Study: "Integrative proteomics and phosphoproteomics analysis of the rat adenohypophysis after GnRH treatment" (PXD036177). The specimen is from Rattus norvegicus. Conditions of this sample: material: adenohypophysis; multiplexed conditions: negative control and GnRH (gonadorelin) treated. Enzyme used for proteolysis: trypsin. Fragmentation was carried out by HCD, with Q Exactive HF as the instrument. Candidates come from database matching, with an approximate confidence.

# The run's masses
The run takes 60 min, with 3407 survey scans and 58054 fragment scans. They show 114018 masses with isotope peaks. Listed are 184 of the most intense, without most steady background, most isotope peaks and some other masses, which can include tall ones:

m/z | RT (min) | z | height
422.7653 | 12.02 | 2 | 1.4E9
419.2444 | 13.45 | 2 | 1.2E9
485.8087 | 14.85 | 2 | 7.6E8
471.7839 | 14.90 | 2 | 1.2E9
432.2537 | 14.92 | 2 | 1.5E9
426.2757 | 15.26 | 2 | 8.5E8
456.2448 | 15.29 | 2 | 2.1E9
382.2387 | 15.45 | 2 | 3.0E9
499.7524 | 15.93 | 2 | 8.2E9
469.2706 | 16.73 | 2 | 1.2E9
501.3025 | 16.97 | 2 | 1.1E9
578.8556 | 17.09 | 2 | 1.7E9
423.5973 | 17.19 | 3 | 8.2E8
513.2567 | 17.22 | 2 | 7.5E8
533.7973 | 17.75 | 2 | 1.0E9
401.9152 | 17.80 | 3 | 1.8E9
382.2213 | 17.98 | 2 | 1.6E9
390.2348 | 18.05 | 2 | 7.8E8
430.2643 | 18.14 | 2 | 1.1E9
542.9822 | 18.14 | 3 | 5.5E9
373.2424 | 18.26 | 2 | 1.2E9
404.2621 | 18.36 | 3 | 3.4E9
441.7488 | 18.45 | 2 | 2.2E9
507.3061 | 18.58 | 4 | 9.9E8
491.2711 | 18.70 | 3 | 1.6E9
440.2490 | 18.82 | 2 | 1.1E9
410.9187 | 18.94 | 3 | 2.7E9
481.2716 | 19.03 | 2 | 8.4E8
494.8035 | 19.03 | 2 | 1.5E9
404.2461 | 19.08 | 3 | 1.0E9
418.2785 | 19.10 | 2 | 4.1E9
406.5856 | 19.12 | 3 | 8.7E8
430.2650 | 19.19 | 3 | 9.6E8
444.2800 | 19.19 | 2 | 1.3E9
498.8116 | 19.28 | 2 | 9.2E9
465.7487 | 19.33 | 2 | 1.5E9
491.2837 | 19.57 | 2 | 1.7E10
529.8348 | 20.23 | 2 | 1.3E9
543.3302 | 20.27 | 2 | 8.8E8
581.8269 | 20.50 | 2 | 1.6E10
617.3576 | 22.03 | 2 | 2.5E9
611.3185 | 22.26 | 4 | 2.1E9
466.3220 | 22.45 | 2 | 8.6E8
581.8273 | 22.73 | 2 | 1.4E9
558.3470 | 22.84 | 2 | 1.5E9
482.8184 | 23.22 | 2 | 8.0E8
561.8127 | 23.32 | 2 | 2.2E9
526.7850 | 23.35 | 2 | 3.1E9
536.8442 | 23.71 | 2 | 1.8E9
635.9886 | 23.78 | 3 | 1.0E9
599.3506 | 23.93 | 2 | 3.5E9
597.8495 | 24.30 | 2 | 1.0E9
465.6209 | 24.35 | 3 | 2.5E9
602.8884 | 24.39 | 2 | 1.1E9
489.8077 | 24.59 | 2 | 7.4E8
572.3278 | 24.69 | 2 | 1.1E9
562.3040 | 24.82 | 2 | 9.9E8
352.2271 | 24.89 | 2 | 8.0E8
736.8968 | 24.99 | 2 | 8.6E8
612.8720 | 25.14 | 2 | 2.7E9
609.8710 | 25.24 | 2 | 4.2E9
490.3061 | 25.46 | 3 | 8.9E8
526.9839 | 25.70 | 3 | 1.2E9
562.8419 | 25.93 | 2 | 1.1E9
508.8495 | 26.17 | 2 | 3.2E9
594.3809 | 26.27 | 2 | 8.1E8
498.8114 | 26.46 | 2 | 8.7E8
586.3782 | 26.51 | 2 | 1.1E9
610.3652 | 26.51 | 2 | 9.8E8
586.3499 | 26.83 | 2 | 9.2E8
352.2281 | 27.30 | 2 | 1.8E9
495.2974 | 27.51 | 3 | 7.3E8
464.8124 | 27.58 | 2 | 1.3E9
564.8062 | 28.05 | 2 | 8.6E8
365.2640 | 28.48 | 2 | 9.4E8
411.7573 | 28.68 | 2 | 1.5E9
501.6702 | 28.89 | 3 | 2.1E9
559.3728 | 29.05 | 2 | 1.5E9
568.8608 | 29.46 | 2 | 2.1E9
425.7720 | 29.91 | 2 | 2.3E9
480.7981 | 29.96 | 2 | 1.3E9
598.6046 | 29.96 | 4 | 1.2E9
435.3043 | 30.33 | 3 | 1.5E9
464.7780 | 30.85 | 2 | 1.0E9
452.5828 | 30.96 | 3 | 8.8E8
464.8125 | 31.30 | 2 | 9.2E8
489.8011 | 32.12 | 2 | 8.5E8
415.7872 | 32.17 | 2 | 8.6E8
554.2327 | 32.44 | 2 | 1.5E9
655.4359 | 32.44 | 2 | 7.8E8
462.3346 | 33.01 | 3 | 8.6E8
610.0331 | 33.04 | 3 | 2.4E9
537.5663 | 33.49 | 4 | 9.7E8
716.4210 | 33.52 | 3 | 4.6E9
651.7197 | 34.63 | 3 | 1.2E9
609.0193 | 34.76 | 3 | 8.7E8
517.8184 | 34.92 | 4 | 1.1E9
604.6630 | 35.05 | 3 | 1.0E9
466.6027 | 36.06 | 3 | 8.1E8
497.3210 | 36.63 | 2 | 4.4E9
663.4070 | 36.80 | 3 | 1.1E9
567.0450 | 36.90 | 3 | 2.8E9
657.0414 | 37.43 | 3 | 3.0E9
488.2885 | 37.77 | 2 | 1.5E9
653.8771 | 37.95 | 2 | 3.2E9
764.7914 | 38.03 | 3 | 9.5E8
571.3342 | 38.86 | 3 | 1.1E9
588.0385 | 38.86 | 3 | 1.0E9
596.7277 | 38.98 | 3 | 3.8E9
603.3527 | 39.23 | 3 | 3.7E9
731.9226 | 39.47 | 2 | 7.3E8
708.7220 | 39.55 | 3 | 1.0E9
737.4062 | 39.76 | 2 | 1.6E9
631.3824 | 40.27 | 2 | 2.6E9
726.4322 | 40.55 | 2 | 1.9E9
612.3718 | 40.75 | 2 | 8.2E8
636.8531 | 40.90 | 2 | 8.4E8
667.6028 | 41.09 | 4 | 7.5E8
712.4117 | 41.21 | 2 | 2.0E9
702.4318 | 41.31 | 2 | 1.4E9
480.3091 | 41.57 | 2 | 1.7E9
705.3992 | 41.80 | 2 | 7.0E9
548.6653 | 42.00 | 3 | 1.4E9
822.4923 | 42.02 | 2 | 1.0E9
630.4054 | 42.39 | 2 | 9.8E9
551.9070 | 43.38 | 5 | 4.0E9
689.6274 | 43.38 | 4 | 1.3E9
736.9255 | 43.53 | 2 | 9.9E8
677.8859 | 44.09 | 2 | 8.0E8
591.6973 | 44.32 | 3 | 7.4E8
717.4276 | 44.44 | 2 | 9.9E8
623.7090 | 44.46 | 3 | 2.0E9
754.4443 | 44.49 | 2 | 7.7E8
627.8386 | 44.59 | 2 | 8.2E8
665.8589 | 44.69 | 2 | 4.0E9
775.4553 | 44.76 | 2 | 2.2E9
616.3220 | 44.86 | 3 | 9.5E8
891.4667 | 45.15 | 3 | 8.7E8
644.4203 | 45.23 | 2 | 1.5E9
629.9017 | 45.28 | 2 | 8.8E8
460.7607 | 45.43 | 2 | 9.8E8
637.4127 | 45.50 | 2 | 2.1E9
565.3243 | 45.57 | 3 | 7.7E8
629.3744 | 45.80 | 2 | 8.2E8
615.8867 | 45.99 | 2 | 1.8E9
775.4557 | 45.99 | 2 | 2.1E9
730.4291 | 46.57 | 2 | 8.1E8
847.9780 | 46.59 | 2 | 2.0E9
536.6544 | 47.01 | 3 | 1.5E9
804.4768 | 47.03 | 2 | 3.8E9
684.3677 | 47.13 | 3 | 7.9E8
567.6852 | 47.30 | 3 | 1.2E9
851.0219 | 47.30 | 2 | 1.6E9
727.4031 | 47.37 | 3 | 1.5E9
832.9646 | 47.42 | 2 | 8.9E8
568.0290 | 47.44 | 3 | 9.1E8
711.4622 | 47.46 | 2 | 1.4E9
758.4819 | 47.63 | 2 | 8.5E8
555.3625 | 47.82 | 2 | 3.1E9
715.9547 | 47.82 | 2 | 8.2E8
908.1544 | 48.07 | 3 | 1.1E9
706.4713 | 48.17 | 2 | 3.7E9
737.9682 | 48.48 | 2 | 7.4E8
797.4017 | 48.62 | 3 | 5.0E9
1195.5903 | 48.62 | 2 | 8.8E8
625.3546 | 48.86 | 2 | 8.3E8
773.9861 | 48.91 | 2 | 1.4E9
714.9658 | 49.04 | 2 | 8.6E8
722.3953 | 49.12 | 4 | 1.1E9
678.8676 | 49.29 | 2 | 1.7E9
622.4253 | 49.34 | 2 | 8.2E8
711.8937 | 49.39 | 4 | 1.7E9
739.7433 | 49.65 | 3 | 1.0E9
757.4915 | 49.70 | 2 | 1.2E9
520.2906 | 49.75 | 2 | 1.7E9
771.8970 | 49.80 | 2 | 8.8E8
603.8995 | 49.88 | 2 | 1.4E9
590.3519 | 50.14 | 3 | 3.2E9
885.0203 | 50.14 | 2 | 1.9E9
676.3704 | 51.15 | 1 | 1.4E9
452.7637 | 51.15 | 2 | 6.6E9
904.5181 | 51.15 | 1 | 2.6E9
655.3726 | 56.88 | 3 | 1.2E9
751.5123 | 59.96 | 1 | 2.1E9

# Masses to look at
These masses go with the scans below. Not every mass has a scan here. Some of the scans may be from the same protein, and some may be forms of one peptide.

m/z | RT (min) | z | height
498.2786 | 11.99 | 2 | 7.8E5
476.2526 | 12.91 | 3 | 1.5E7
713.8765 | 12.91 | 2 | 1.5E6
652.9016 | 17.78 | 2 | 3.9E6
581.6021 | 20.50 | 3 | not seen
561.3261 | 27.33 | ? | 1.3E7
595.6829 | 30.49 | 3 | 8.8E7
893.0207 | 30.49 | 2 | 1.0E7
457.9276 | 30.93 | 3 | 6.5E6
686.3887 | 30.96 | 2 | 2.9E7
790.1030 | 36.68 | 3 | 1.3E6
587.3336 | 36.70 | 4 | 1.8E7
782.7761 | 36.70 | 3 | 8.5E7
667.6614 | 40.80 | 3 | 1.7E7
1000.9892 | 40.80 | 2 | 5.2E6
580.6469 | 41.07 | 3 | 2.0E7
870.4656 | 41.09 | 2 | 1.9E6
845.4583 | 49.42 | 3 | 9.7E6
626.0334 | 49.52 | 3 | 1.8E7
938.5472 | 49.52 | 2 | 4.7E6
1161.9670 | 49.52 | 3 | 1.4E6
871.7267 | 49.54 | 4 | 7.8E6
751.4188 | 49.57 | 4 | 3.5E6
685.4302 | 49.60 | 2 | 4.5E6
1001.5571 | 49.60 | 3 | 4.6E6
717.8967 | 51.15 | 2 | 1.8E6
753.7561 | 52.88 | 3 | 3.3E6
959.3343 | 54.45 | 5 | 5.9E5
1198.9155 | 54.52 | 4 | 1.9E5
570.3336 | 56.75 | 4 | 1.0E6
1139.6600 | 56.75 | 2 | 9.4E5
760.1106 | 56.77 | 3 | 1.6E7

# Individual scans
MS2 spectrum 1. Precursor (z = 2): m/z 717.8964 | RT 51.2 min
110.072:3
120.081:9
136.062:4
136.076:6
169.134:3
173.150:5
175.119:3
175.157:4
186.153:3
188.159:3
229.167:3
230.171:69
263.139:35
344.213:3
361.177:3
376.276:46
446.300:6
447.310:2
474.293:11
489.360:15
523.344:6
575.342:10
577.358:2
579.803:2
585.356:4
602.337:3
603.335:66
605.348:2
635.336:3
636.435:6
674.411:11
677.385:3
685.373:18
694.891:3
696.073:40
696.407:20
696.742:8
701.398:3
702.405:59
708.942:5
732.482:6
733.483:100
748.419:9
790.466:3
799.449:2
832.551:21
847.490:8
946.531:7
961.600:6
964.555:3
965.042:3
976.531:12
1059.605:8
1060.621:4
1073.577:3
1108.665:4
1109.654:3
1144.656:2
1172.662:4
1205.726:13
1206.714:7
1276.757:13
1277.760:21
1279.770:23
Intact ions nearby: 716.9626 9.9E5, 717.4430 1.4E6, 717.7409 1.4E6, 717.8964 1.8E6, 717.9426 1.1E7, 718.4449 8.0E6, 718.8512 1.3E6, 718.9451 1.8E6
Ions assigned:
m/z 230.171: whole tag
m/z 263.139: y2
m/z 976.531: b7
m/z 120.081: immonium F
m/z 748.419: b5
m/z 847.490: b6
m/z 136.076: immonium Y
m/z 1172.662: b9
m/z 1073.577: b8
m/z 635.336: b4
m/z 1144.656: a9
Possible identities:
1. (+229.16)-ANYGLVEPVPF, tentative, 55%
Protein: BRO1 domain-containing protein BROX (Brox, Q4V8K5), if the peptide is right

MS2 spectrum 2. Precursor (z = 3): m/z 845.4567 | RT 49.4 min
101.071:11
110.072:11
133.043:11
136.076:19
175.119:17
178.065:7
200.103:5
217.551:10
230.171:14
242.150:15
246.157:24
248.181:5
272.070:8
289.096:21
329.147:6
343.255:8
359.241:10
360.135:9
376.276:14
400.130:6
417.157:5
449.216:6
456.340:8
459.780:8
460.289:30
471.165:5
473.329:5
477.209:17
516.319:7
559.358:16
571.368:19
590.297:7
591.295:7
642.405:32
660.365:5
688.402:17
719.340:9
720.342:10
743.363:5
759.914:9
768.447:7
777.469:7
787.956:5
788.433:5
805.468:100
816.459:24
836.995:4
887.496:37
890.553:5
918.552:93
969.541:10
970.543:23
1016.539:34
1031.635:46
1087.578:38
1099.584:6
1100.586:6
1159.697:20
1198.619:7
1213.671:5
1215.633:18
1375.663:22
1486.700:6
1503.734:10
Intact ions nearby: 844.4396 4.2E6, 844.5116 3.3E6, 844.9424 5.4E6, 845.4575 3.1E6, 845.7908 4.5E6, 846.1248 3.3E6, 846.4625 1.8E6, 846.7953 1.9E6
Ions assigned:
m/z 805.468: b5
m/z 918.552: b6
m/z 1031.635: b7
m/z 1087.578: y10
m/z 887.496: y8
m/z 1016.539: y9
m/z 642.405: b4
m/z 460.289: y4
m/z 246.157: y2
m/z 816.459: y7
m/z 1375.663: y12
m/z 289.096: int. QC(+57.02)
m/z 1159.697: b8
m/z 136.076: immonium Y
m/z 571.368: b3
m/z 1215.633: y11
m/z 175.119: y1
m/z 688.402: y6
m/z 559.358: y5
m/z 242.150: int. IQ
m/z 230.171: whole tag
m/z 101.071: immonium Q
m/z 133.043: immonium C(cam)
m/z 1503.734: y13
m/z 359.241: y3
m/z 360.135: int. C(+57.02)QA
m/z 456.340: b2
m/z 343.255: b1
m/z 777.469: a5
m/z 1198.619: y11-NH3
m/z 329.147: int. QAE
m/z 1486.700: y13-NH3
m/z 200.103: int. QA
m/z 417.157: int. QC(+57.02)Q
m/z 743.363: y13-H2O++
m/z 890.553: a6
Possible identities:
1. (+229.16)-LIDAYIIQC(+57.02)QAEAQEVTIAR, confident, 99%
Protein: BRO1 domain-containing protein BROX (Brox, Q4V8K5)

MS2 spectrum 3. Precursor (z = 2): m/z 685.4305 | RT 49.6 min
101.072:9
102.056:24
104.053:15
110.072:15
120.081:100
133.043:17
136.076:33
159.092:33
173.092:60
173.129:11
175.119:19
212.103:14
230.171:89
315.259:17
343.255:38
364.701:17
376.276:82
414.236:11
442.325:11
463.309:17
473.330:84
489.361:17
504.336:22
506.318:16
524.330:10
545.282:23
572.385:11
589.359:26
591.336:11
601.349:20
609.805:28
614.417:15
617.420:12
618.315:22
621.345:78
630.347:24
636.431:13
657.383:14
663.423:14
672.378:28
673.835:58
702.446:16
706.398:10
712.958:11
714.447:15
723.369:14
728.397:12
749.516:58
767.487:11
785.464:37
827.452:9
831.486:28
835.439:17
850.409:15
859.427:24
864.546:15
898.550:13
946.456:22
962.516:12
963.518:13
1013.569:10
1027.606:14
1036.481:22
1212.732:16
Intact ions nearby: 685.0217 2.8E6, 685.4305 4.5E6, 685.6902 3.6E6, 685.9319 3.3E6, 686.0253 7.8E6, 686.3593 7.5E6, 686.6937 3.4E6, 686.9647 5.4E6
Ions assigned:
m/z 120.081: immonium F
m/z 230.171: whole tag
m/z 376.276: y1
m/z 621.345: b3
m/z 749.516: y4
m/z 343.255: b1
m/z 136.076: immonium Y
m/z 489.361: y2
m/z 315.259: a1
m/z 506.318: b2
m/z 864.546: y5
m/z 1027.606: y6
m/z 636.431: y3
Possible identities:
1. (+229.16)-LYN(+0.98)LFLK(+229.16), confident, 99%
Protein: Succinate--CoA ligase [ADP-forming] subunit beta, mitochondrial (Sucla2, A0A8I6A1U8)

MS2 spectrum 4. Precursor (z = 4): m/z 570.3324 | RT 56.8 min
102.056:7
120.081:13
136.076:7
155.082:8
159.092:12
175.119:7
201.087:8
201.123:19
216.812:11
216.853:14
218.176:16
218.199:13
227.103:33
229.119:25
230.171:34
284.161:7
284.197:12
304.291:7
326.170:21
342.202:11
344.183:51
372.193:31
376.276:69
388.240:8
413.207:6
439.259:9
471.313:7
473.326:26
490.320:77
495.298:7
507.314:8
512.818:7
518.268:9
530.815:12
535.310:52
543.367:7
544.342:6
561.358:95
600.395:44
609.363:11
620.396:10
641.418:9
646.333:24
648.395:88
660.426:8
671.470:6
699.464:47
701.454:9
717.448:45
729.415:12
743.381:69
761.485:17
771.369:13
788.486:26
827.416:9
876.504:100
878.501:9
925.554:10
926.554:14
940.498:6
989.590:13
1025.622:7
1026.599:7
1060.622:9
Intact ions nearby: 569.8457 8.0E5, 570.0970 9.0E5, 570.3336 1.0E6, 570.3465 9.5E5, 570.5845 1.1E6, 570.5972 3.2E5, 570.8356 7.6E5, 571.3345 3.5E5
Ions assigned:
m/z 876.504: b6
m/z 561.358: y3
m/z 648.395: b4
m/z 490.320: y2
m/z 376.276: y1
m/z 535.310: b3
m/z 717.448: y5
m/z 230.171: whole tag
m/z 788.486: y6
m/z 229.119: int. LD
m/z 201.123: int. SL
m/z 761.485: b5
m/z 120.081: immonium F
m/z 989.590: b7
m/z 342.202: int. LLD
m/z 620.396: a4
m/z 1060.622: b8
m/z 201.087: int. AE
m/z 388.240: b2
m/z 660.426: y4
m/z 507.314: a3
m/z 102.056: immonium E
Possible identities:
1. (+229.16)-GTFLLDLAETSLAGVANK(+229.16), confident, 99%
Protein: Band 3 anion transport protein (Slc4a1, P23562)

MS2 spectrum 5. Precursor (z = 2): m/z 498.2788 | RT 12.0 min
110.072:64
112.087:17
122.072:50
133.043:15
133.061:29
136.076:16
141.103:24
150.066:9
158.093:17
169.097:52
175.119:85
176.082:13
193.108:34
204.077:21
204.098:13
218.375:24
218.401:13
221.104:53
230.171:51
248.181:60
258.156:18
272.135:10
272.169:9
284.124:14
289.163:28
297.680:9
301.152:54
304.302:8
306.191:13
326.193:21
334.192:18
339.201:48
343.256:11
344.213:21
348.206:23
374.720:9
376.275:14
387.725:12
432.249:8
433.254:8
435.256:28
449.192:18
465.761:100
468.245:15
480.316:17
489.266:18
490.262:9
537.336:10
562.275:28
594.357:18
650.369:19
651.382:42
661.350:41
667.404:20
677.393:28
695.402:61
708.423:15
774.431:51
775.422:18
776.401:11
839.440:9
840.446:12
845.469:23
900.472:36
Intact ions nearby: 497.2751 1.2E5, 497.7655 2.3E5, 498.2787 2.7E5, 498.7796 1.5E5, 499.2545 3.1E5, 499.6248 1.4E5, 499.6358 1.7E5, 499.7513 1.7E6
Ions assigned:
m/z 110.072: immonium H
m/z 695.402: b5
m/z 301.152: y3
m/z 230.171: whole tag
m/z 339.201: b5-H2O++
m/z 133.061: y1
m/z 677.393: b5-H2O
m/z 348.206: b5++
m/z 489.266: parent-H2O++
m/z 594.357: b4
m/z 480.316: b2
m/z 284.124: y3-NH3
m/z 204.098: y2
m/z 387.725: b6-H2O++
m/z 343.256: b1
m/z 537.336: b3
m/z 297.680: b4++
m/z 432.249: b7++
Possible identities:
1. (+229.16)-LHGGTPAN, confident, 99%
Protein: Succinate--CoA ligase [ADP-forming] subunit beta, mitochondrial (Sucla2, A0A8I6A1U8)

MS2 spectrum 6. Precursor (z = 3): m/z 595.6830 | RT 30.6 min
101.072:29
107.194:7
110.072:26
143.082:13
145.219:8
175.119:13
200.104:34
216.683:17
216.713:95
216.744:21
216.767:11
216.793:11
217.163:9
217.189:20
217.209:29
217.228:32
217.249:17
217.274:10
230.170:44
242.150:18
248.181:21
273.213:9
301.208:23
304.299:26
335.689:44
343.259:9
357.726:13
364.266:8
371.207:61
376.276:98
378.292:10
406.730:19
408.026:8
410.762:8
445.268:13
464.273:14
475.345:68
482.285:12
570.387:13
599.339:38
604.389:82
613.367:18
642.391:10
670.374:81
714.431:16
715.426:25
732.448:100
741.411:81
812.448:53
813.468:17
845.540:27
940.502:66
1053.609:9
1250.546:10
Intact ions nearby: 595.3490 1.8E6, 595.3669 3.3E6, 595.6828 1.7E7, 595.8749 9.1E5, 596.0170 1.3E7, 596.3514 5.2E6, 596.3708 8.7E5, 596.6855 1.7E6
Ions assigned:
m/z 732.448: y4
m/z 376.276: y1
m/z 604.389: y3
m/z 670.374: b6
m/z 741.411: b7
m/z 475.345: y2
m/z 940.502: b9
m/z 812.448: b8
m/z 230.170: whole tag
m/z 599.339: b5
m/z 200.104: int. AQ
m/z 101.072: immonium Q
m/z 715.426: y4-NH3
m/z 301.208: b1
m/z 242.150: int. QI
m/z 714.431: y4-H2O
m/z 357.726: y4-H2O++
m/z 143.082: int. AA
m/z 273.213: a1
Possible identities:
1. (+229.16)-ASGPGAAAQIQEVK(+229.16), confident, 99%
Protein: Band 3 anion transport protein (Slc4a1, P23562)

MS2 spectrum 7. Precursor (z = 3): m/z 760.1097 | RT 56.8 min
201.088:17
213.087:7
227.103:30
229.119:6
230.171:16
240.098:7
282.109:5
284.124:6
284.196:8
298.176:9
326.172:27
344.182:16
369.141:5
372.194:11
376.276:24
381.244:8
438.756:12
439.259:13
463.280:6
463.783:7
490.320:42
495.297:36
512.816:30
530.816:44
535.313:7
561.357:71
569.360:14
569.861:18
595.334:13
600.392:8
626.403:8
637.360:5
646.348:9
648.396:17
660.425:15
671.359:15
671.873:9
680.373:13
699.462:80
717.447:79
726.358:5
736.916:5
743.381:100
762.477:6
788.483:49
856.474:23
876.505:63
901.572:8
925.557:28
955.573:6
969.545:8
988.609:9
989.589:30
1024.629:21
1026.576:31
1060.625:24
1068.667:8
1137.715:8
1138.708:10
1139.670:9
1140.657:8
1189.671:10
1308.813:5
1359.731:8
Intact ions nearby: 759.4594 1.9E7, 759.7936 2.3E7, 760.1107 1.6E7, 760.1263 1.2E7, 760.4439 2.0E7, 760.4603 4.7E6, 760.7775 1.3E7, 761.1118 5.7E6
The same neutral mass as scan 4, at another charge and at about the same time. Shared peaks include scan 4's b7, b8, y1, y2, y3, y4, y5 and y6.
Ions assigned:
m/z 717.447: y5
m/z 561.357: y3
m/z 876.505: b6
m/z 788.483: y6
m/z 490.320: y2
m/z 989.589: b7
m/z 376.276: y1
m/z 1060.625: b8
m/z 648.396: b4
m/z 230.171: whole tag
m/z 660.425: y4
m/z 1189.671: b9
m/z 988.609: y8
m/z 1359.731: b11-H2O
m/z 901.572: y7
m/z 535.313: b3
Possible identities:
1. (+229.16)-GTFLLDLAETSLAGVANK(+229.16), confident, 99%
Protein: Band 3 anion transport protein (Slc4a1, P23562)

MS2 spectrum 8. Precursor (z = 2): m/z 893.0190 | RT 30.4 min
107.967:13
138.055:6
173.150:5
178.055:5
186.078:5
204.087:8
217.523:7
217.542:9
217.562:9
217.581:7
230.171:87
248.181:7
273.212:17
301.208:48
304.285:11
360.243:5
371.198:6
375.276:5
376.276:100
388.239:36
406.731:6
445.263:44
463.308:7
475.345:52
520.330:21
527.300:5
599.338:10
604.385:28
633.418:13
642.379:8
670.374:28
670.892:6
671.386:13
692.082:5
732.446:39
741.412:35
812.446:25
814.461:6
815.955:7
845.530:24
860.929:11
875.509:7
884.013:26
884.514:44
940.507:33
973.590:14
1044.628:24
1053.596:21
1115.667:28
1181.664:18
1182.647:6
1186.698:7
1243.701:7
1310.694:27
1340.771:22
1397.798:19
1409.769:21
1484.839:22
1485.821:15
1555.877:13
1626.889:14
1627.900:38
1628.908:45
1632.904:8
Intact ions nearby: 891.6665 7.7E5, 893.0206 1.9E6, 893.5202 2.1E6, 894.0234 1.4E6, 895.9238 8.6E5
The same neutral mass as scan 6, at another charge and at about the same time. Recurring here: that scan's b6, b7, b8, b9, y1, y2, y3 and y4.
Ions assigned:
m/z 376.276: y1
m/z 230.171: whole tag
m/z 475.345: y2
m/z 301.208: b1
m/z 884.514: parent-NH3++
m/z 445.263: b3
m/z 732.446: y4
m/z 388.239: b2
m/z 741.412: b7
m/z 940.507: b9
m/z 604.385: y3
m/z 670.374: b6
m/z 1115.667: y8
m/z 1310.694: b12
m/z 884.013: parent-H2O++
m/z 812.446: b8
m/z 1044.628: y7
m/z 845.530: y5
m/z 1340.771: y11
m/z 1484.839: y13
m/z 1409.769: b13
m/z 1053.596: b10
m/z 1397.798: y12
m/z 273.212: a1
m/z 973.590: y6
m/z 599.338: b5
m/z 642.379: a6
m/z 1186.698: y9
m/z 670.892: y11++
m/z 360.243: a2
Possible identities:
1. (+229.16)-ASGPGAAAQIQEVK(+229.16), confident, 99%
Protein: Band 3 anion transport protein (Slc4a1, P23562)

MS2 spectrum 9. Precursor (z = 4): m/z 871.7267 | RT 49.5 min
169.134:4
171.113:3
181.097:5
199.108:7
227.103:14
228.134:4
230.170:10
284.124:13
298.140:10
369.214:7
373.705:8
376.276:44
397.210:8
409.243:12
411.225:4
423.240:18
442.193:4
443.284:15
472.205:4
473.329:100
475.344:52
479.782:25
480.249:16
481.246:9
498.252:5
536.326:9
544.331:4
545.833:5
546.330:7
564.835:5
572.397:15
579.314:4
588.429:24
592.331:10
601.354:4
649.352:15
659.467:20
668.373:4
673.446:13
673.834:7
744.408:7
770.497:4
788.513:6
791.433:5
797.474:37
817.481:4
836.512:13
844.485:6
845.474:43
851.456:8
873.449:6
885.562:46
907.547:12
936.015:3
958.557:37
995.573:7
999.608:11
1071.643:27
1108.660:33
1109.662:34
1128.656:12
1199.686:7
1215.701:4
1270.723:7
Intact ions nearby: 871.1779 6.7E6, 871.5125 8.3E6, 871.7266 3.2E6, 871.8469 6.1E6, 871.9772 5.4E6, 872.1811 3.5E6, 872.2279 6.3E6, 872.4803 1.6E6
Ions assigned:
m/z 475.344: y2
m/z 885.562: y6
m/z 376.276: y1
m/z 845.474: b6
m/z 958.557: b7
m/z 1071.643: b8
m/z 588.429: y3
m/z 659.467: y4
m/z 649.352: b4
m/z 443.284: y6++
m/z 227.103: int. PE
m/z 1128.656: b9
m/z 999.608: y7
m/z 592.331: b3
m/z 298.140: int. PEA
m/z 230.170: whole tag
m/z 1270.723: y10
m/z 1199.686: y9
m/z 199.108: int. PE-CO
m/z 788.513: y5
m/z 472.205: int. NIED
m/z 1215.701: b10
m/z 817.481: a6
m/z 770.497: y5-H2O
m/z 228.134: int. NI
m/z 411.225: int. PEAI
m/z 171.113: int. IG
Possible identities:
1. (+229.16)-SFQGPVLIGSSQGGVNIEDVAAENPEAIVK(+229.16), confident, 99%
Protein: Succinate--CoA ligase [ADP-forming] subunit beta, mitochondrial (Sucla2, A0A8I6A1U8)

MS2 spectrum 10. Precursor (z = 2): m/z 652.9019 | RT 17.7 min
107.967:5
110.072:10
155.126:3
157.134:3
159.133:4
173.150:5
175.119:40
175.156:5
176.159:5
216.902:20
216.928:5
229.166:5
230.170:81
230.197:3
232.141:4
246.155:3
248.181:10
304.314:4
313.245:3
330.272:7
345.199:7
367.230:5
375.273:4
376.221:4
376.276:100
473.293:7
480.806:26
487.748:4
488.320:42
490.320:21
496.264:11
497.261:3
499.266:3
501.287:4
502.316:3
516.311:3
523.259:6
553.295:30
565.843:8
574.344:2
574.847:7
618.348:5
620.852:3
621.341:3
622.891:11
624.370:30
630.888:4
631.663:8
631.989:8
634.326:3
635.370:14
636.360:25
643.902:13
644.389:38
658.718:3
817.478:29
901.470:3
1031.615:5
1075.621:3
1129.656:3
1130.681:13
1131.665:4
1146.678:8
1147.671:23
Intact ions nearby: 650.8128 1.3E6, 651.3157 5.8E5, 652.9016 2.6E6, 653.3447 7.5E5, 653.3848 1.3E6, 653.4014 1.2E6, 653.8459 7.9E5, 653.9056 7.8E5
Ions assigned: none made
Possible identities: no reliable match

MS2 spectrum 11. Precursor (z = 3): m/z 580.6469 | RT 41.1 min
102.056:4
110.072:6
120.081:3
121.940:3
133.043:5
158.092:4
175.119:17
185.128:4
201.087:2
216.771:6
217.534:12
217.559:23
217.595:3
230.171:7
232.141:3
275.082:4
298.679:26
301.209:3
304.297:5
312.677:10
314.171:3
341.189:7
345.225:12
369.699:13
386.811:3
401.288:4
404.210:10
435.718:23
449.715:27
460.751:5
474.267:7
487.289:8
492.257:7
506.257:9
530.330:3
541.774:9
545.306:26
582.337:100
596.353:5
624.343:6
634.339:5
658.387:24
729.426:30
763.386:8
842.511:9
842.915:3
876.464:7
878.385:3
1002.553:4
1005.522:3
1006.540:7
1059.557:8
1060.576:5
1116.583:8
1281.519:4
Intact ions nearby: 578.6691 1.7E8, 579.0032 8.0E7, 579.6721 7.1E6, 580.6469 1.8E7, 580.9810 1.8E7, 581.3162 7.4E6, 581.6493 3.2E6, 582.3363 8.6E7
Ions assigned:
m/z 729.426: y7
m/z 449.715: b6++
m/z 545.306: y5
m/z 658.387: y6
m/z 175.119: y1
m/z 369.699: b5++
m/z 345.225: y3
m/z 312.677: b3++
m/z 506.257: b7++
m/z 541.774: b8++
m/z 842.511: y8
m/z 1116.583: y11
m/z 487.289: b2
m/z 1059.557: y10
m/z 230.171: whole tag
m/z 474.267: y4
m/z 341.189: b4++
m/z 110.072: immonium H
m/z 624.343: b3
m/z 596.353: a3
m/z 133.043: immonium C(cam)
m/z 185.128: int. LA
m/z 158.092: y1-NH3
m/z 102.056: immonium E
m/z 275.082: int. GGC(+57.02)
m/z 1002.553: y9
m/z 301.209: b1
m/z 232.141: y2
m/z 314.171: int. LAE
m/z 201.087: int. AE
Possible identities:
1. (+229.16)-AWHGGC(+57.02)LALAELGR, confident, 99%
Protein: Tubulin-specific chaperone D (rCG_35584, A6HLP7)

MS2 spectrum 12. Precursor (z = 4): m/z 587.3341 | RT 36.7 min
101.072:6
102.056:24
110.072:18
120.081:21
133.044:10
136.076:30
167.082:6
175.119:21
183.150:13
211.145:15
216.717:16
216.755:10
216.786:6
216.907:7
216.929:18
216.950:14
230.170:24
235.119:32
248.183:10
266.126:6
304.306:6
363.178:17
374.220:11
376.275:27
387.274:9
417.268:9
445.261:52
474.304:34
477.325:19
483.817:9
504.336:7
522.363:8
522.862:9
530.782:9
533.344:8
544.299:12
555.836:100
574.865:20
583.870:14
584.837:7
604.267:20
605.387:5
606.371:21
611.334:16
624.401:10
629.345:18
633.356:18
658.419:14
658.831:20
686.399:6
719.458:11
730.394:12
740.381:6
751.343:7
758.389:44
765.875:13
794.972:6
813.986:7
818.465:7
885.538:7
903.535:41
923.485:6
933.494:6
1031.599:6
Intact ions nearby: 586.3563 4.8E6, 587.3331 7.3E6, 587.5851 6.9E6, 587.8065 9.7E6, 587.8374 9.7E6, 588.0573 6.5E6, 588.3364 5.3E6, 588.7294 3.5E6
Ions assigned:
m/z 445.261: b3
m/z 758.389: b6
m/z 903.535: y6
m/z 376.275: y1
m/z 230.170: whole tag
m/z 102.056: immonium E
m/z 606.371: y3
m/z 477.325: y2
m/z 110.072: immonium H
m/z 633.356: y9++
m/z 629.345: b5
m/z 363.178: int. PHQ
m/z 611.334: b5-H2O
m/z 730.394: a6
m/z 374.220: b2
m/z 719.458: y4
m/z 417.268: a3
m/z 885.538: y6-H2O
m/z 584.837: y8++
m/z 101.072: immonium Q
m/z 794.972: y12++
m/z 1031.599: y7
m/z 686.399: int. PLLPHQ
m/z 740.381: b6-H2O
Possible identities:
1. (+229.16)-SGAPSEPLLPHQPSLETK(+229.16), confident, 99%
Protein: Band 3 anion transport protein (Slc4a1, P23562)

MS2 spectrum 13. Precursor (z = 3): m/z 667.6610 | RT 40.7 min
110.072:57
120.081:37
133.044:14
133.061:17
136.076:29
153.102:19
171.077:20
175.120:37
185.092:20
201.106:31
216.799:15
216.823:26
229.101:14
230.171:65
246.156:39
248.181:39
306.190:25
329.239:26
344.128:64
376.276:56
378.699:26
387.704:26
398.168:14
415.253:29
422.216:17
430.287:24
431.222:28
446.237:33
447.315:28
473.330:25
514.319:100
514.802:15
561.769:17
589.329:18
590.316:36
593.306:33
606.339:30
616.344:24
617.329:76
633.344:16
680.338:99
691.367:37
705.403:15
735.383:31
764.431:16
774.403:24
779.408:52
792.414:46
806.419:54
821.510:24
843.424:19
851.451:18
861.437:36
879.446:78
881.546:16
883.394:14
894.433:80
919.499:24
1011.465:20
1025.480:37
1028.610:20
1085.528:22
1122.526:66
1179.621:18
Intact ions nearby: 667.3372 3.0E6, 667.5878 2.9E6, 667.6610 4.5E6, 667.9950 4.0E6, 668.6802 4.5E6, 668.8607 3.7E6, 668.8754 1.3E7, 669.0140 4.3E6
Ions assigned:
m/z 680.338: y6
m/z 894.433: y8
m/z 879.446: b6
m/z 1122.526: y10
m/z 230.171: whole tag
m/z 344.128: int. PMD
m/z 779.408: y7
m/z 792.414: b5
m/z 246.156: y2
m/z 175.120: y1
m/z 120.081: immonium F
m/z 1025.480: y9
m/z 691.367: b4
m/z 590.316: b3
m/z 861.437: b6-H2O
m/z 593.306: y5
m/z 446.237: y4
m/z 329.239: b1
m/z 774.403: b5-H2O
m/z 430.287: b2
m/z 851.451: a6
m/z 561.769: y10++
m/z 133.044: immonium C(cam)
Possible identities:
1. (+229.16)-VTC(+57.02)TTSPMDVSFAEAR, confident, 99%
Protein: Tubulin-specific chaperone D (rCG_35584, A6HLP7)

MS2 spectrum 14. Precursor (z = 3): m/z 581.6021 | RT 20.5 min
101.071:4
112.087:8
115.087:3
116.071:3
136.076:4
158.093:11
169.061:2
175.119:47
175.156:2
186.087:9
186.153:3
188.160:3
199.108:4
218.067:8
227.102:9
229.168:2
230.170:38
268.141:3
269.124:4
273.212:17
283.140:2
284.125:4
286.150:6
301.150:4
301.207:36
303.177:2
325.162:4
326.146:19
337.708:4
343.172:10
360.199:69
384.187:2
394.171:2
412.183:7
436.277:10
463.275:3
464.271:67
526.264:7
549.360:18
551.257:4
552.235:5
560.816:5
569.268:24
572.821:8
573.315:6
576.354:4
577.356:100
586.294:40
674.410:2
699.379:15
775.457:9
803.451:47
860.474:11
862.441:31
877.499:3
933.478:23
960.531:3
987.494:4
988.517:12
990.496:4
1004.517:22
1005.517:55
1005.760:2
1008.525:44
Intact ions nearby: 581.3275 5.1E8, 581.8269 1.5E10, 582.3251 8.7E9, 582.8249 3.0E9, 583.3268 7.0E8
Ions assigned: none made
Possible identities: unassigned
Part of the spectrum fits: (+229.16)-AYIPEGQR [z=2] - y1 175.119, y2 303.177, y3 360.199, b2 464.271, b3 577.356, y5 586.294, b4 674.410, y6 699.379, b5 803.451, b6 860.474, y7 862.441

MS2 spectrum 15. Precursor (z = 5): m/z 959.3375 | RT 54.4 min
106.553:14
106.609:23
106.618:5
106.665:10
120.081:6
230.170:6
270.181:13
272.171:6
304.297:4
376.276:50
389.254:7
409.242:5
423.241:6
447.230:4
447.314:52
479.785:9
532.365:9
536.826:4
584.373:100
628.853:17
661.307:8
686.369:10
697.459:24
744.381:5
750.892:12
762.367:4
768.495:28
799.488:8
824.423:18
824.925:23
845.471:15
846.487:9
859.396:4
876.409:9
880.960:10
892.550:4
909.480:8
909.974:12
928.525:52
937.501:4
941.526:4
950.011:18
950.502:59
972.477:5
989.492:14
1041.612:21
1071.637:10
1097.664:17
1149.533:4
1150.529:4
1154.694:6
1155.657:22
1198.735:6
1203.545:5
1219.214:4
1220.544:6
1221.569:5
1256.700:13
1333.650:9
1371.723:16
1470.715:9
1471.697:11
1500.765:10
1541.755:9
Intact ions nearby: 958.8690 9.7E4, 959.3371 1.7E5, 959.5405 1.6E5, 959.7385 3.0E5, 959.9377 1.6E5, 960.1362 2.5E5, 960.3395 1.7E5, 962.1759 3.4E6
Compared with scan 9, the neutral mass is about 1308.77 Da heavier. Recurring here: that scan's b6, b8 and y1. Shifted by that mass, divided by the ion's charge: that scan's y6++ to 1097.664 (y16++ here).
Ions assigned:
m/z 376.276: y1
m/z 1097.664: y16++
m/z 845.471: b6
m/z 1071.637: b8
m/z 532.365: y3
m/z 1154.694: y17++
m/z 230.170: whole tag
m/z 120.081: immonium F
m/z 1198.735: y9
m/z 892.550: y12++
m/z 1219.214: y18++
m/z 941.526: b7-NH3
Possible identities:
1. (+229.16)-SFQGPVLIGSSQGGVNIEDVAAENPEAIVK(+229.16)EPVDIIEGVK(+229.16), tentative, 60%
Protein: Succinate--CoA ligase [ADP-forming] subunit beta, mitochondrial (Sucla2, A0A8I6A1U8), if the peptide is right

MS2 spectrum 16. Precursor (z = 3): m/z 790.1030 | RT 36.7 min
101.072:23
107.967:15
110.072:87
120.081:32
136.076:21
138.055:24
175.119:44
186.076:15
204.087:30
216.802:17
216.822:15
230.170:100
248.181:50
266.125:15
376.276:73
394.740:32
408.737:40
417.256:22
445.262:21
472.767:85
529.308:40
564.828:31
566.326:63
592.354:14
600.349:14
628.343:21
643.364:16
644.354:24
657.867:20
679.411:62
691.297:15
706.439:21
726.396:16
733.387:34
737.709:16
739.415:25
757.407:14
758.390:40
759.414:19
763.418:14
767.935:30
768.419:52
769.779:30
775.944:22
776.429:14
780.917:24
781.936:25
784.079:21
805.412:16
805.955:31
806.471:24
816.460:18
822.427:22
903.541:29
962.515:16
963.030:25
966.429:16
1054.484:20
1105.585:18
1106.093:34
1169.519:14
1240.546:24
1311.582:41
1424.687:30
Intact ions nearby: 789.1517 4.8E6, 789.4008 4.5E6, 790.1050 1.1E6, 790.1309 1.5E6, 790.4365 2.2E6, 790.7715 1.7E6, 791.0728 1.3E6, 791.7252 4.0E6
Ions assigned: none made
Possible identities: not identified

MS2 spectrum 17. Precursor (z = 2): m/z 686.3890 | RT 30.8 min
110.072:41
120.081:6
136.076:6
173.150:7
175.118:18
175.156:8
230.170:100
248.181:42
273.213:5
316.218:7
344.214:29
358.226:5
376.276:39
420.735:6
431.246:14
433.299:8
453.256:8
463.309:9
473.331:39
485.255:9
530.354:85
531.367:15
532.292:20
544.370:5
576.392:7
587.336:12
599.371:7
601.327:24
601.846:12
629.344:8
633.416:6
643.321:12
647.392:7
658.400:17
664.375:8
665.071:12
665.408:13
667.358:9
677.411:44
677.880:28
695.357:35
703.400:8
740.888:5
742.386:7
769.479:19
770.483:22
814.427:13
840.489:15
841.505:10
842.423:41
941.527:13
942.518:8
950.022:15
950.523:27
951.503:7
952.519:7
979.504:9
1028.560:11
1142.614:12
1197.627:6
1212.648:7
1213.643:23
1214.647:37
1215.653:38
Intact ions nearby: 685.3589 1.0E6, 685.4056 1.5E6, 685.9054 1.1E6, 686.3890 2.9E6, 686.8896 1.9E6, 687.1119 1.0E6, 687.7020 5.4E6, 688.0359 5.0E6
Ions assigned:
m/z 230.170: whole tag
m/z 530.354: y3
m/z 677.411: y4
m/z 842.423: b5
m/z 376.276: y1
m/z 695.357: b4
m/z 344.214: b1
m/z 677.880: parent-NH3++
m/z 532.292: b3
m/z 840.489: y5
m/z 431.246: b2
m/z 814.427: a5
m/z 941.527: y6
m/z 1028.560: y7
m/z 667.358: a4
m/z 433.299: y2
m/z 316.218: a1
m/z 120.081: immonium F
m/z 136.076: immonium Y
Possible identities:
1. (+229.16)-NSTYFPGK(+229.16), confident, 99%
Protein: Band 3 anion transport protein (Slc4a1, P23562)

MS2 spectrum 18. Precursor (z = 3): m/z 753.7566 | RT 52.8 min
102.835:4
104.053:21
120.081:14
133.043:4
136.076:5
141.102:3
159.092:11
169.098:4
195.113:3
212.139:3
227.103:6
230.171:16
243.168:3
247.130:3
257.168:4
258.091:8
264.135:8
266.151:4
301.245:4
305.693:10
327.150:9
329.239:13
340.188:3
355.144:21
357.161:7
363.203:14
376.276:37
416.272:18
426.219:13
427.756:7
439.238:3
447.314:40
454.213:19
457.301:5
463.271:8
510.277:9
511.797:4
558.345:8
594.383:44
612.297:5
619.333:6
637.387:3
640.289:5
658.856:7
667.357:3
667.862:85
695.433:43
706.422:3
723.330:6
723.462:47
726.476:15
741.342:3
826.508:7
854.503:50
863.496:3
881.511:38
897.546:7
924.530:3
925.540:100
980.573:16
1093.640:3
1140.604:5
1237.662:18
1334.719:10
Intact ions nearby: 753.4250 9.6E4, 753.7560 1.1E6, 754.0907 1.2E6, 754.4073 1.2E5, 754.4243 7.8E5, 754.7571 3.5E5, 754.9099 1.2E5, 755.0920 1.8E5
Ions assigned:
m/z 925.540: b7
m/z 667.862: y9++
m/z 854.503: b6
m/z 723.462: b5
m/z 594.383: y3
m/z 695.433: y4
m/z 447.314: y2
m/z 881.511: y5
m/z 376.276: y1
m/z 355.144: int. PPC(+57.02)
m/z 104.053: immonium M
m/z 454.213: int. PPC(+57.02)V
m/z 416.272: b2
m/z 1237.662: y8
m/z 230.171: whole tag
m/z 980.573: y6
m/z 120.081: immonium F
m/z 329.239: b1
m/z 159.092: immonium W
m/z 1334.719: y9
m/z 510.277: int. PPLMA
m/z 258.091: int. PC(+57.02)
m/z 826.508: a6
m/z 897.546: a7
m/z 357.161: int. PC(+57.02)V
m/z 658.856: y9-H2O++
m/z 619.333: y8++
m/z 640.289: int. PPC(+57.02)VW
m/z 1140.604: y7
m/z 133.043: immonium C(cam)
m/z 301.245: a1
m/z 169.098: int. AP
m/z 266.151: int. APP
m/z 141.102: int. AP-CO
m/z 439.238: int. PPLM
m/z 195.113: int. PP
m/z 741.342: int. PPC(+57.02)VWT
m/z 863.496: y5-H2O
Possible identities:
1. (+229.16)-VSPPLMAPPC(+57.02)VWTFAK(+229.16), confident, 99%
Protein: GOLD domain-containing protein (Tmed8, A0ABK0M1P8)

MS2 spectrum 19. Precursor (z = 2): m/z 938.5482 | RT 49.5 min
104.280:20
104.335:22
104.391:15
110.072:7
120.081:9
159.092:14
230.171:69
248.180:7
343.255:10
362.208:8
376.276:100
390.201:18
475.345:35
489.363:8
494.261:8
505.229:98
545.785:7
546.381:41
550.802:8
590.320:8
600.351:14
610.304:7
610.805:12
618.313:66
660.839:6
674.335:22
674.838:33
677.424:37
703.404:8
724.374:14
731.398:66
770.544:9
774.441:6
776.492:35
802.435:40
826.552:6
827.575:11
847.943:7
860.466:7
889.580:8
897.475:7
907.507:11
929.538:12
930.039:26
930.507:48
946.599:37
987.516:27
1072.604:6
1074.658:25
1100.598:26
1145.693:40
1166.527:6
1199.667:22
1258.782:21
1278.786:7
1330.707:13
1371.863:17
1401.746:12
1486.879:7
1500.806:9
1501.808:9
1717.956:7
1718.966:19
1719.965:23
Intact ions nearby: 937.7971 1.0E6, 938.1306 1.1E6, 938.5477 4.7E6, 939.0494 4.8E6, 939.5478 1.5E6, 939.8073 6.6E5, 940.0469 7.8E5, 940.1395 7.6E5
Ions assigned:
m/z 376.276: y1
m/z 505.229: b2
m/z 230.171: whole tag
m/z 618.313: b3
m/z 731.398: b4
m/z 546.381: y3
m/z 1145.693: y9
m/z 802.435: b5
m/z 677.424: y4
m/z 946.599: y7
m/z 776.492: y5
m/z 475.345: y2
m/z 987.516: b7
m/z 930.039: parent-NH3++
m/z 1100.598: b8
m/z 1074.658: y8
m/z 1199.667: b9
m/z 1258.782: y10
m/z 390.201: b1
m/z 1371.863: y11
m/z 1330.707: b10
m/z 929.538: parent-H2O++
m/z 1401.746: b11
m/z 1501.808: b12 iso1
m/z 1500.806: b12
m/z 889.580: y6
m/z 703.404: a4
m/z 590.320: a3
m/z 362.208: a1
m/z 1486.879: y12
m/z 774.441: a5
m/z 1072.604: a8
Possible identities:
1. (+229.16)-C(+57.02)DIIAQGIVMAVK(+229.16), confident, 99%
Protein: Succinate--CoA ligase [ADP-forming] subunit beta, mitochondrial (Sucla2, A0A8I6A1U8)

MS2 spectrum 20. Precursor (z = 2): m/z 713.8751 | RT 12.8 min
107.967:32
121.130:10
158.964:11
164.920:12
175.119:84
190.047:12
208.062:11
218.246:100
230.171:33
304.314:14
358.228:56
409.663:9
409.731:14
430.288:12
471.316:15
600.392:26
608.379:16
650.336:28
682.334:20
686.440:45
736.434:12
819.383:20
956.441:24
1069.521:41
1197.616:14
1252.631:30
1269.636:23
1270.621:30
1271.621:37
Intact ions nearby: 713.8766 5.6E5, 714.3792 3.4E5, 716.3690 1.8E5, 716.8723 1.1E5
Ions assigned:
m/z 175.119: y1
m/z 358.228: b1
m/z 1069.521: y8
m/z 230.171: whole tag
m/z 1252.631: b8
m/z 956.441: y7
m/z 819.383: y6
m/z 608.379: b3
m/z 471.316: b2
m/z 736.434: b4
Possible identities:
1. (+229.16)-QIHQQLC(+57.02)DR, confident, 99%
Protein: Tubulin-specific chaperone D (rCG_35584, A6HLP7)

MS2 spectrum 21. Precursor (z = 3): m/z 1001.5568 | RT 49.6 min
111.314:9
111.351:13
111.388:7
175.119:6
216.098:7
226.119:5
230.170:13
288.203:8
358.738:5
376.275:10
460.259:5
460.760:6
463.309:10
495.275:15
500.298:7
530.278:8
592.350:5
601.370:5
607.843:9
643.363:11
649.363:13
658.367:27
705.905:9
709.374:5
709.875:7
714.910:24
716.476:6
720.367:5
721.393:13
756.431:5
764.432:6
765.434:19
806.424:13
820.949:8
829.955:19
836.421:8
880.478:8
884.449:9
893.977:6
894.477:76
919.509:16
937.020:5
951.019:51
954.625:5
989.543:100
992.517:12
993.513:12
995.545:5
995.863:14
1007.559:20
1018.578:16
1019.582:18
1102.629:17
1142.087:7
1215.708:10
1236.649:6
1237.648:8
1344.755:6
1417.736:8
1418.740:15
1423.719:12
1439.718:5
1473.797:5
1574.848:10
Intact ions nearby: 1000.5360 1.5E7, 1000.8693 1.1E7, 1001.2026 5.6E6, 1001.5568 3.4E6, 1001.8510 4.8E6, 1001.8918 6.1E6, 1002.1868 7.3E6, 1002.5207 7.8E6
Ions assigned:
m/z 989.543: y8
m/z 894.477: b13++
m/z 951.019: b14++
m/z 658.367: b9++
m/z 714.910: b10++
m/z 1007.559: b15++
m/z 765.434: b11++
m/z 829.955: b12++
m/z 1102.629: y9
m/z 495.275: y8++
m/z 230.170: whole tag
m/z 649.363: b9-H2O++
m/z 1215.708: y10
m/z 1574.848: y13
m/z 607.843: b8++
m/z 705.905: b10-H2O++
m/z 820.949: b12-H2O++
m/z 288.203: y2
m/z 216.098: int. AGS
m/z 500.298: b5++
m/z 1344.755: y11
m/z 764.432: y6
m/z 716.476: b2
m/z 175.119: y1
m/z 1473.797: y12
m/z 756.431: b11-H2O++
m/z 226.119: int. PQ
m/z 995.545: parent-H2O+++
m/z 358.738: b2++
m/z 601.370: y5
Possible identities:
1. (+229.16)-K(+229.16)EPGEAGSTITEELIPQYLAELR, confident, 99%
Protein: Tubulin-specific chaperone D (rCG_35584, A6HLP7)

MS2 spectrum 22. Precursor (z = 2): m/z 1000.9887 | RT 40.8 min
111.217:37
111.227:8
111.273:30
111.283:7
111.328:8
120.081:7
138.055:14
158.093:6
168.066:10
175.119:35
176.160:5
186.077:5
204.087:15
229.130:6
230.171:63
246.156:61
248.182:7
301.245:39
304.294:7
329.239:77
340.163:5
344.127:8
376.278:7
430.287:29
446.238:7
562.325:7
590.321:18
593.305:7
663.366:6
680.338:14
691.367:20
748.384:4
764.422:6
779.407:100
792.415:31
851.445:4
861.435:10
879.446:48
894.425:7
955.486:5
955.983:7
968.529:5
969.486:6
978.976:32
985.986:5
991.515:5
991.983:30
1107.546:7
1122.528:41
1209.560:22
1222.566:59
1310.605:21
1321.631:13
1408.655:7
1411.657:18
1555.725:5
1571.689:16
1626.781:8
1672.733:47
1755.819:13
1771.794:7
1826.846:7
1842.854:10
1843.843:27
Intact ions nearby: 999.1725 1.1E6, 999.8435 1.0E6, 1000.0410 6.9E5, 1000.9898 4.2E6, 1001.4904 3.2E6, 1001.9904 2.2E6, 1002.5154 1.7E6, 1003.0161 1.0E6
Same neutral mass as scan 13, in a different charge state and at about the same time. The peaks in common include scan 13's y1, y2, y4, y5, y6, y7, y8 and y10.
Ions assigned:
m/z 779.407: y7
m/z 329.239: b1
m/z 230.171: whole tag
m/z 246.156: y2
m/z 1222.566: b9
m/z 879.446: b6
m/z 1672.733: y15
m/z 1122.528: y10
m/z 301.245: a1
m/z 175.119: y1
m/z 792.415: b5
m/z 991.983: parent-H2O++
m/z 430.287: b2
m/z 1209.560: y11
m/z 1310.605: y12
m/z 691.367: b4
m/z 1411.657: y13
m/z 590.321: b3
m/z 1571.689: y14
m/z 680.338: y6
m/z 1321.631: b10
m/z 1755.819: b14
m/z 861.435: b6-H2O
m/z 344.127: int. PMD
m/z 1626.781: b13
m/z 1826.846: b15
m/z 1107.546: b8
m/z 562.325: a3
m/z 894.425: y8
m/z 120.081: immonium F
m/z 446.238: y4
m/z 593.305: y5
m/z 229.130: y2-NH3
m/z 764.422: a5
m/z 158.093: y1-NH3
m/z 663.366: a4
m/z 1555.725: b12
Possible identities:
1. (+229.16)-VTC(+57.02)TTSPMDVSFAEAR, confident, 99%
Protein: Tubulin-specific chaperone D (rCG_35584, A6HLP7)

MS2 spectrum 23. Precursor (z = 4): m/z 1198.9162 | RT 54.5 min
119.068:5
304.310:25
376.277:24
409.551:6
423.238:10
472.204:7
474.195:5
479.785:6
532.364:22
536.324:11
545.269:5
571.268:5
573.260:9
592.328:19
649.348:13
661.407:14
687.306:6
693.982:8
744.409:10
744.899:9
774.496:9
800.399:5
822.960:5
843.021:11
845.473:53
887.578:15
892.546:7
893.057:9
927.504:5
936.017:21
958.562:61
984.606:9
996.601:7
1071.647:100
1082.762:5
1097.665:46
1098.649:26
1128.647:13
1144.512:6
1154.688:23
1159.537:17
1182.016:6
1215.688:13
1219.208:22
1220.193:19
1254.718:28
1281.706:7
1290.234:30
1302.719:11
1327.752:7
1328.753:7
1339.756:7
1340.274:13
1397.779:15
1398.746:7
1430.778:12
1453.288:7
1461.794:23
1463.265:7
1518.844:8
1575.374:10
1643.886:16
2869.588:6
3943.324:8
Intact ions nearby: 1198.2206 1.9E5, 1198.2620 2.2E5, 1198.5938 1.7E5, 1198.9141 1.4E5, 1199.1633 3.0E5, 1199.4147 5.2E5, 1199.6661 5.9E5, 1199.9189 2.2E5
Relative to scan 9, the neutral mass is about 1308.76 Da heavier. The peaks in common include that scan's b3, b4, b6, b7, b8, b9, b10 and y1. Moved by the same mass, divided by the ion's charge: scan 9's y6++ to 1097.665 (y16++ here).
Ions assigned:
m/z 1071.647: b8
m/z 958.562: b7
m/z 845.473: b6
m/z 1097.665: y16++
m/z 1290.234: y20++
m/z 1254.718: y19++
m/z 376.277: y1
m/z 1461.794: y23++
m/z 1154.688: y17++
m/z 532.364: y3
m/z 1219.208: y18++
m/z 592.328: b3
m/z 1643.886: b15
m/z 887.578: y6
m/z 661.407: y4
m/z 1215.688: b10
m/z 649.348: b4
m/z 1128.647: b9
m/z 1430.778: b12
m/z 843.021: y11++
m/z 1302.719: b11
m/z 1575.374: y25++
m/z 774.496: y5
m/z 984.606: y14++
m/z 892.546: y12++
m/z 1281.706: y20-NH3++
m/z 472.204: int. NIED
m/z 1328.753: y10 iso1
m/z 1453.288: y23-NH3++
m/z 1327.752: y10
m/z 1339.756: y21++
Possible identities:
1. (+229.16)-SFQGPVLIGSSQGGVNIEDVAAENPEAIVK(+229.16)EPVDIIEGVK(+229.16), confident, 99%
Protein: Succinate--CoA ligase [ADP-forming] subunit beta, mitochondrial (Sucla2, A0A8I6A1U8)

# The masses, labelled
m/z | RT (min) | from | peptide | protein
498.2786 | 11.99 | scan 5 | (+229.16)-LHGGTPAN | Sucla2
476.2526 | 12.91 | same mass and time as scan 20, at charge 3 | (+229.16)-QIHQQLC(+57.02)DR | Tubulin-specific chaperone D (A6HLP7)
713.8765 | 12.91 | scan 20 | (+229.16)-QIHQQLC(+57.02)DR | Tubulin-specific chaperone D (A6HLP7)
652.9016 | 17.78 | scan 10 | unknown | -
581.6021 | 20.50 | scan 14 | unknown | -
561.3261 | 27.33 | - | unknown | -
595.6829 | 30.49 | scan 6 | (+229.16)-ASGPGAAAQIQEVK(+229.16) | Slc4a1
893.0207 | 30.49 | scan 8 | (+229.16)-ASGPGAAAQIQEVK(+229.16) | Slc4a1
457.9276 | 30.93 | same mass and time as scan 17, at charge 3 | (+229.16)-NSTYFPGK(+229.16) | Slc4a1
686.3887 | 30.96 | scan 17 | (+229.16)-NSTYFPGK(+229.16) | Slc4a1
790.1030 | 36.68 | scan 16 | unknown | -
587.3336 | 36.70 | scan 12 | (+229.16)-SGAPSEPLLPHQPSLETK(+229.16) | Slc4a1
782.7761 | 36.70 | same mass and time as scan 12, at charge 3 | (+229.16)-SGAPSEPLLPHQPSLETK(+229.16) | Slc4a1
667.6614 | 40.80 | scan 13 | (+229.16)-VTC(+57.02)TTSPMDVSFAEAR | Tubulin-specific chaperone D (A6HLP7)
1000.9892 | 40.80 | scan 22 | (+229.16)-VTC(+57.02)TTSPMDVSFAEAR | Tubulin-specific chaperone D (A6HLP7)
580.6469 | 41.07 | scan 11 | (+229.16)-AWHGGC(+57.02)LALAELGR | Tubulin-specific chaperone D (A6HLP7)
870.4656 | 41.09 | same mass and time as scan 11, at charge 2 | (+229.16)-AWHGGC(+57.02)LALAELGR | Tubulin-specific chaperone D (A6HLP7)
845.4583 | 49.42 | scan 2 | (+229.16)-LIDAYIIQC(+57.02)QAEAQEVTIAR | Brox
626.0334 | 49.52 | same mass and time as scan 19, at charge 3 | (+229.16)-C(+57.02)DIIAQGIVMAVK(+229.16) | Sucla2
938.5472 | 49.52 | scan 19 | (+229.16)-C(+57.02)DIIAQGIVMAVK(+229.16) | Sucla2
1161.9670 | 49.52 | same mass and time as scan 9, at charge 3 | (+229.16)-SFQGPVLIGSSQGGVNIEDVAAENPEAIVK(+229.16) | Sucla2
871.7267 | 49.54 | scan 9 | (+229.16)-SFQGPVLIGSSQGGVNIEDVAAENPEAIVK(+229.16) | Sucla2
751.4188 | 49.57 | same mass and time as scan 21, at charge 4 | (+229.16)-K(+229.16)EPGEAGSTITEELIPQYLAELR | Tubulin-specific chaperone D (A6HLP7)
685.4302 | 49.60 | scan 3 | (+229.16)-LYN(+0.98)LFLK(+229.16) | Sucla2
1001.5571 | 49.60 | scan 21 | (+229.16)-K(+229.16)EPGEAGSTITEELIPQYLAELR | Tubulin-specific chaperone D (A6HLP7)
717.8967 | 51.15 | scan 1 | (+229.16)-ANYGLVEPVPF (uncertain) | Brox, if the peptide is right
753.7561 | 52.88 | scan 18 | (+229.16)-VSPPLMAPPC(+57.02)VWTFAK(+229.16) | Tmed8
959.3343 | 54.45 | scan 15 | (+229.16)-SFQGPVLIGSSQGGVNIEDVAAENPEAIVK(+229.16)EPVDIIEGVK(+229.16) (uncertain) | Sucla2, if the peptide is right
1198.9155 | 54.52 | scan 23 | (+229.16)-SFQGPVLIGSSQGGVNIEDVAAENPEAIVK(+229.16)EPVDIIEGVK(+229.16) | Sucla2
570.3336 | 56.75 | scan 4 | (+229.16)-GTFLLDLAETSLAGVANK(+229.16) | Slc4a1
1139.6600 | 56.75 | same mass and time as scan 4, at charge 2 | (+229.16)-GTFLLDLAETSLAGVANK(+229.16) | Slc4a1
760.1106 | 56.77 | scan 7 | (+229.16)-GTFLLDLAETSLAGVANK(+229.16) | Slc4a1

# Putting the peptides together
- Scans 3, 5, 9, 19 and 23: 5 peptides of Succinate--CoA ligase [ADP-forming] subunit beta, mitochondrial (Sucla2, A0A8I6A1U8). These scans cover residues 178-217, 245-251, 325-332 and 372-384 of its 451 residues. Scan 15 may belong here too.
- Scans 4, 6, 7, 8, 12 and 17: 4 peptides of Band 3 anion transport protein (Slc4a1, P23562). These scans cover residues 131-148, 195-212, 609-616 and 760-773 of its 927 residues.
- Scans 11, 13, 20, 21 and 22: 4 peptides of Tubulin-specific chaperone D (rCG_35584, A6HLP7). These scans cover residues 417-430, 634-642, 720-742 and 778-793 of its 1172 residues.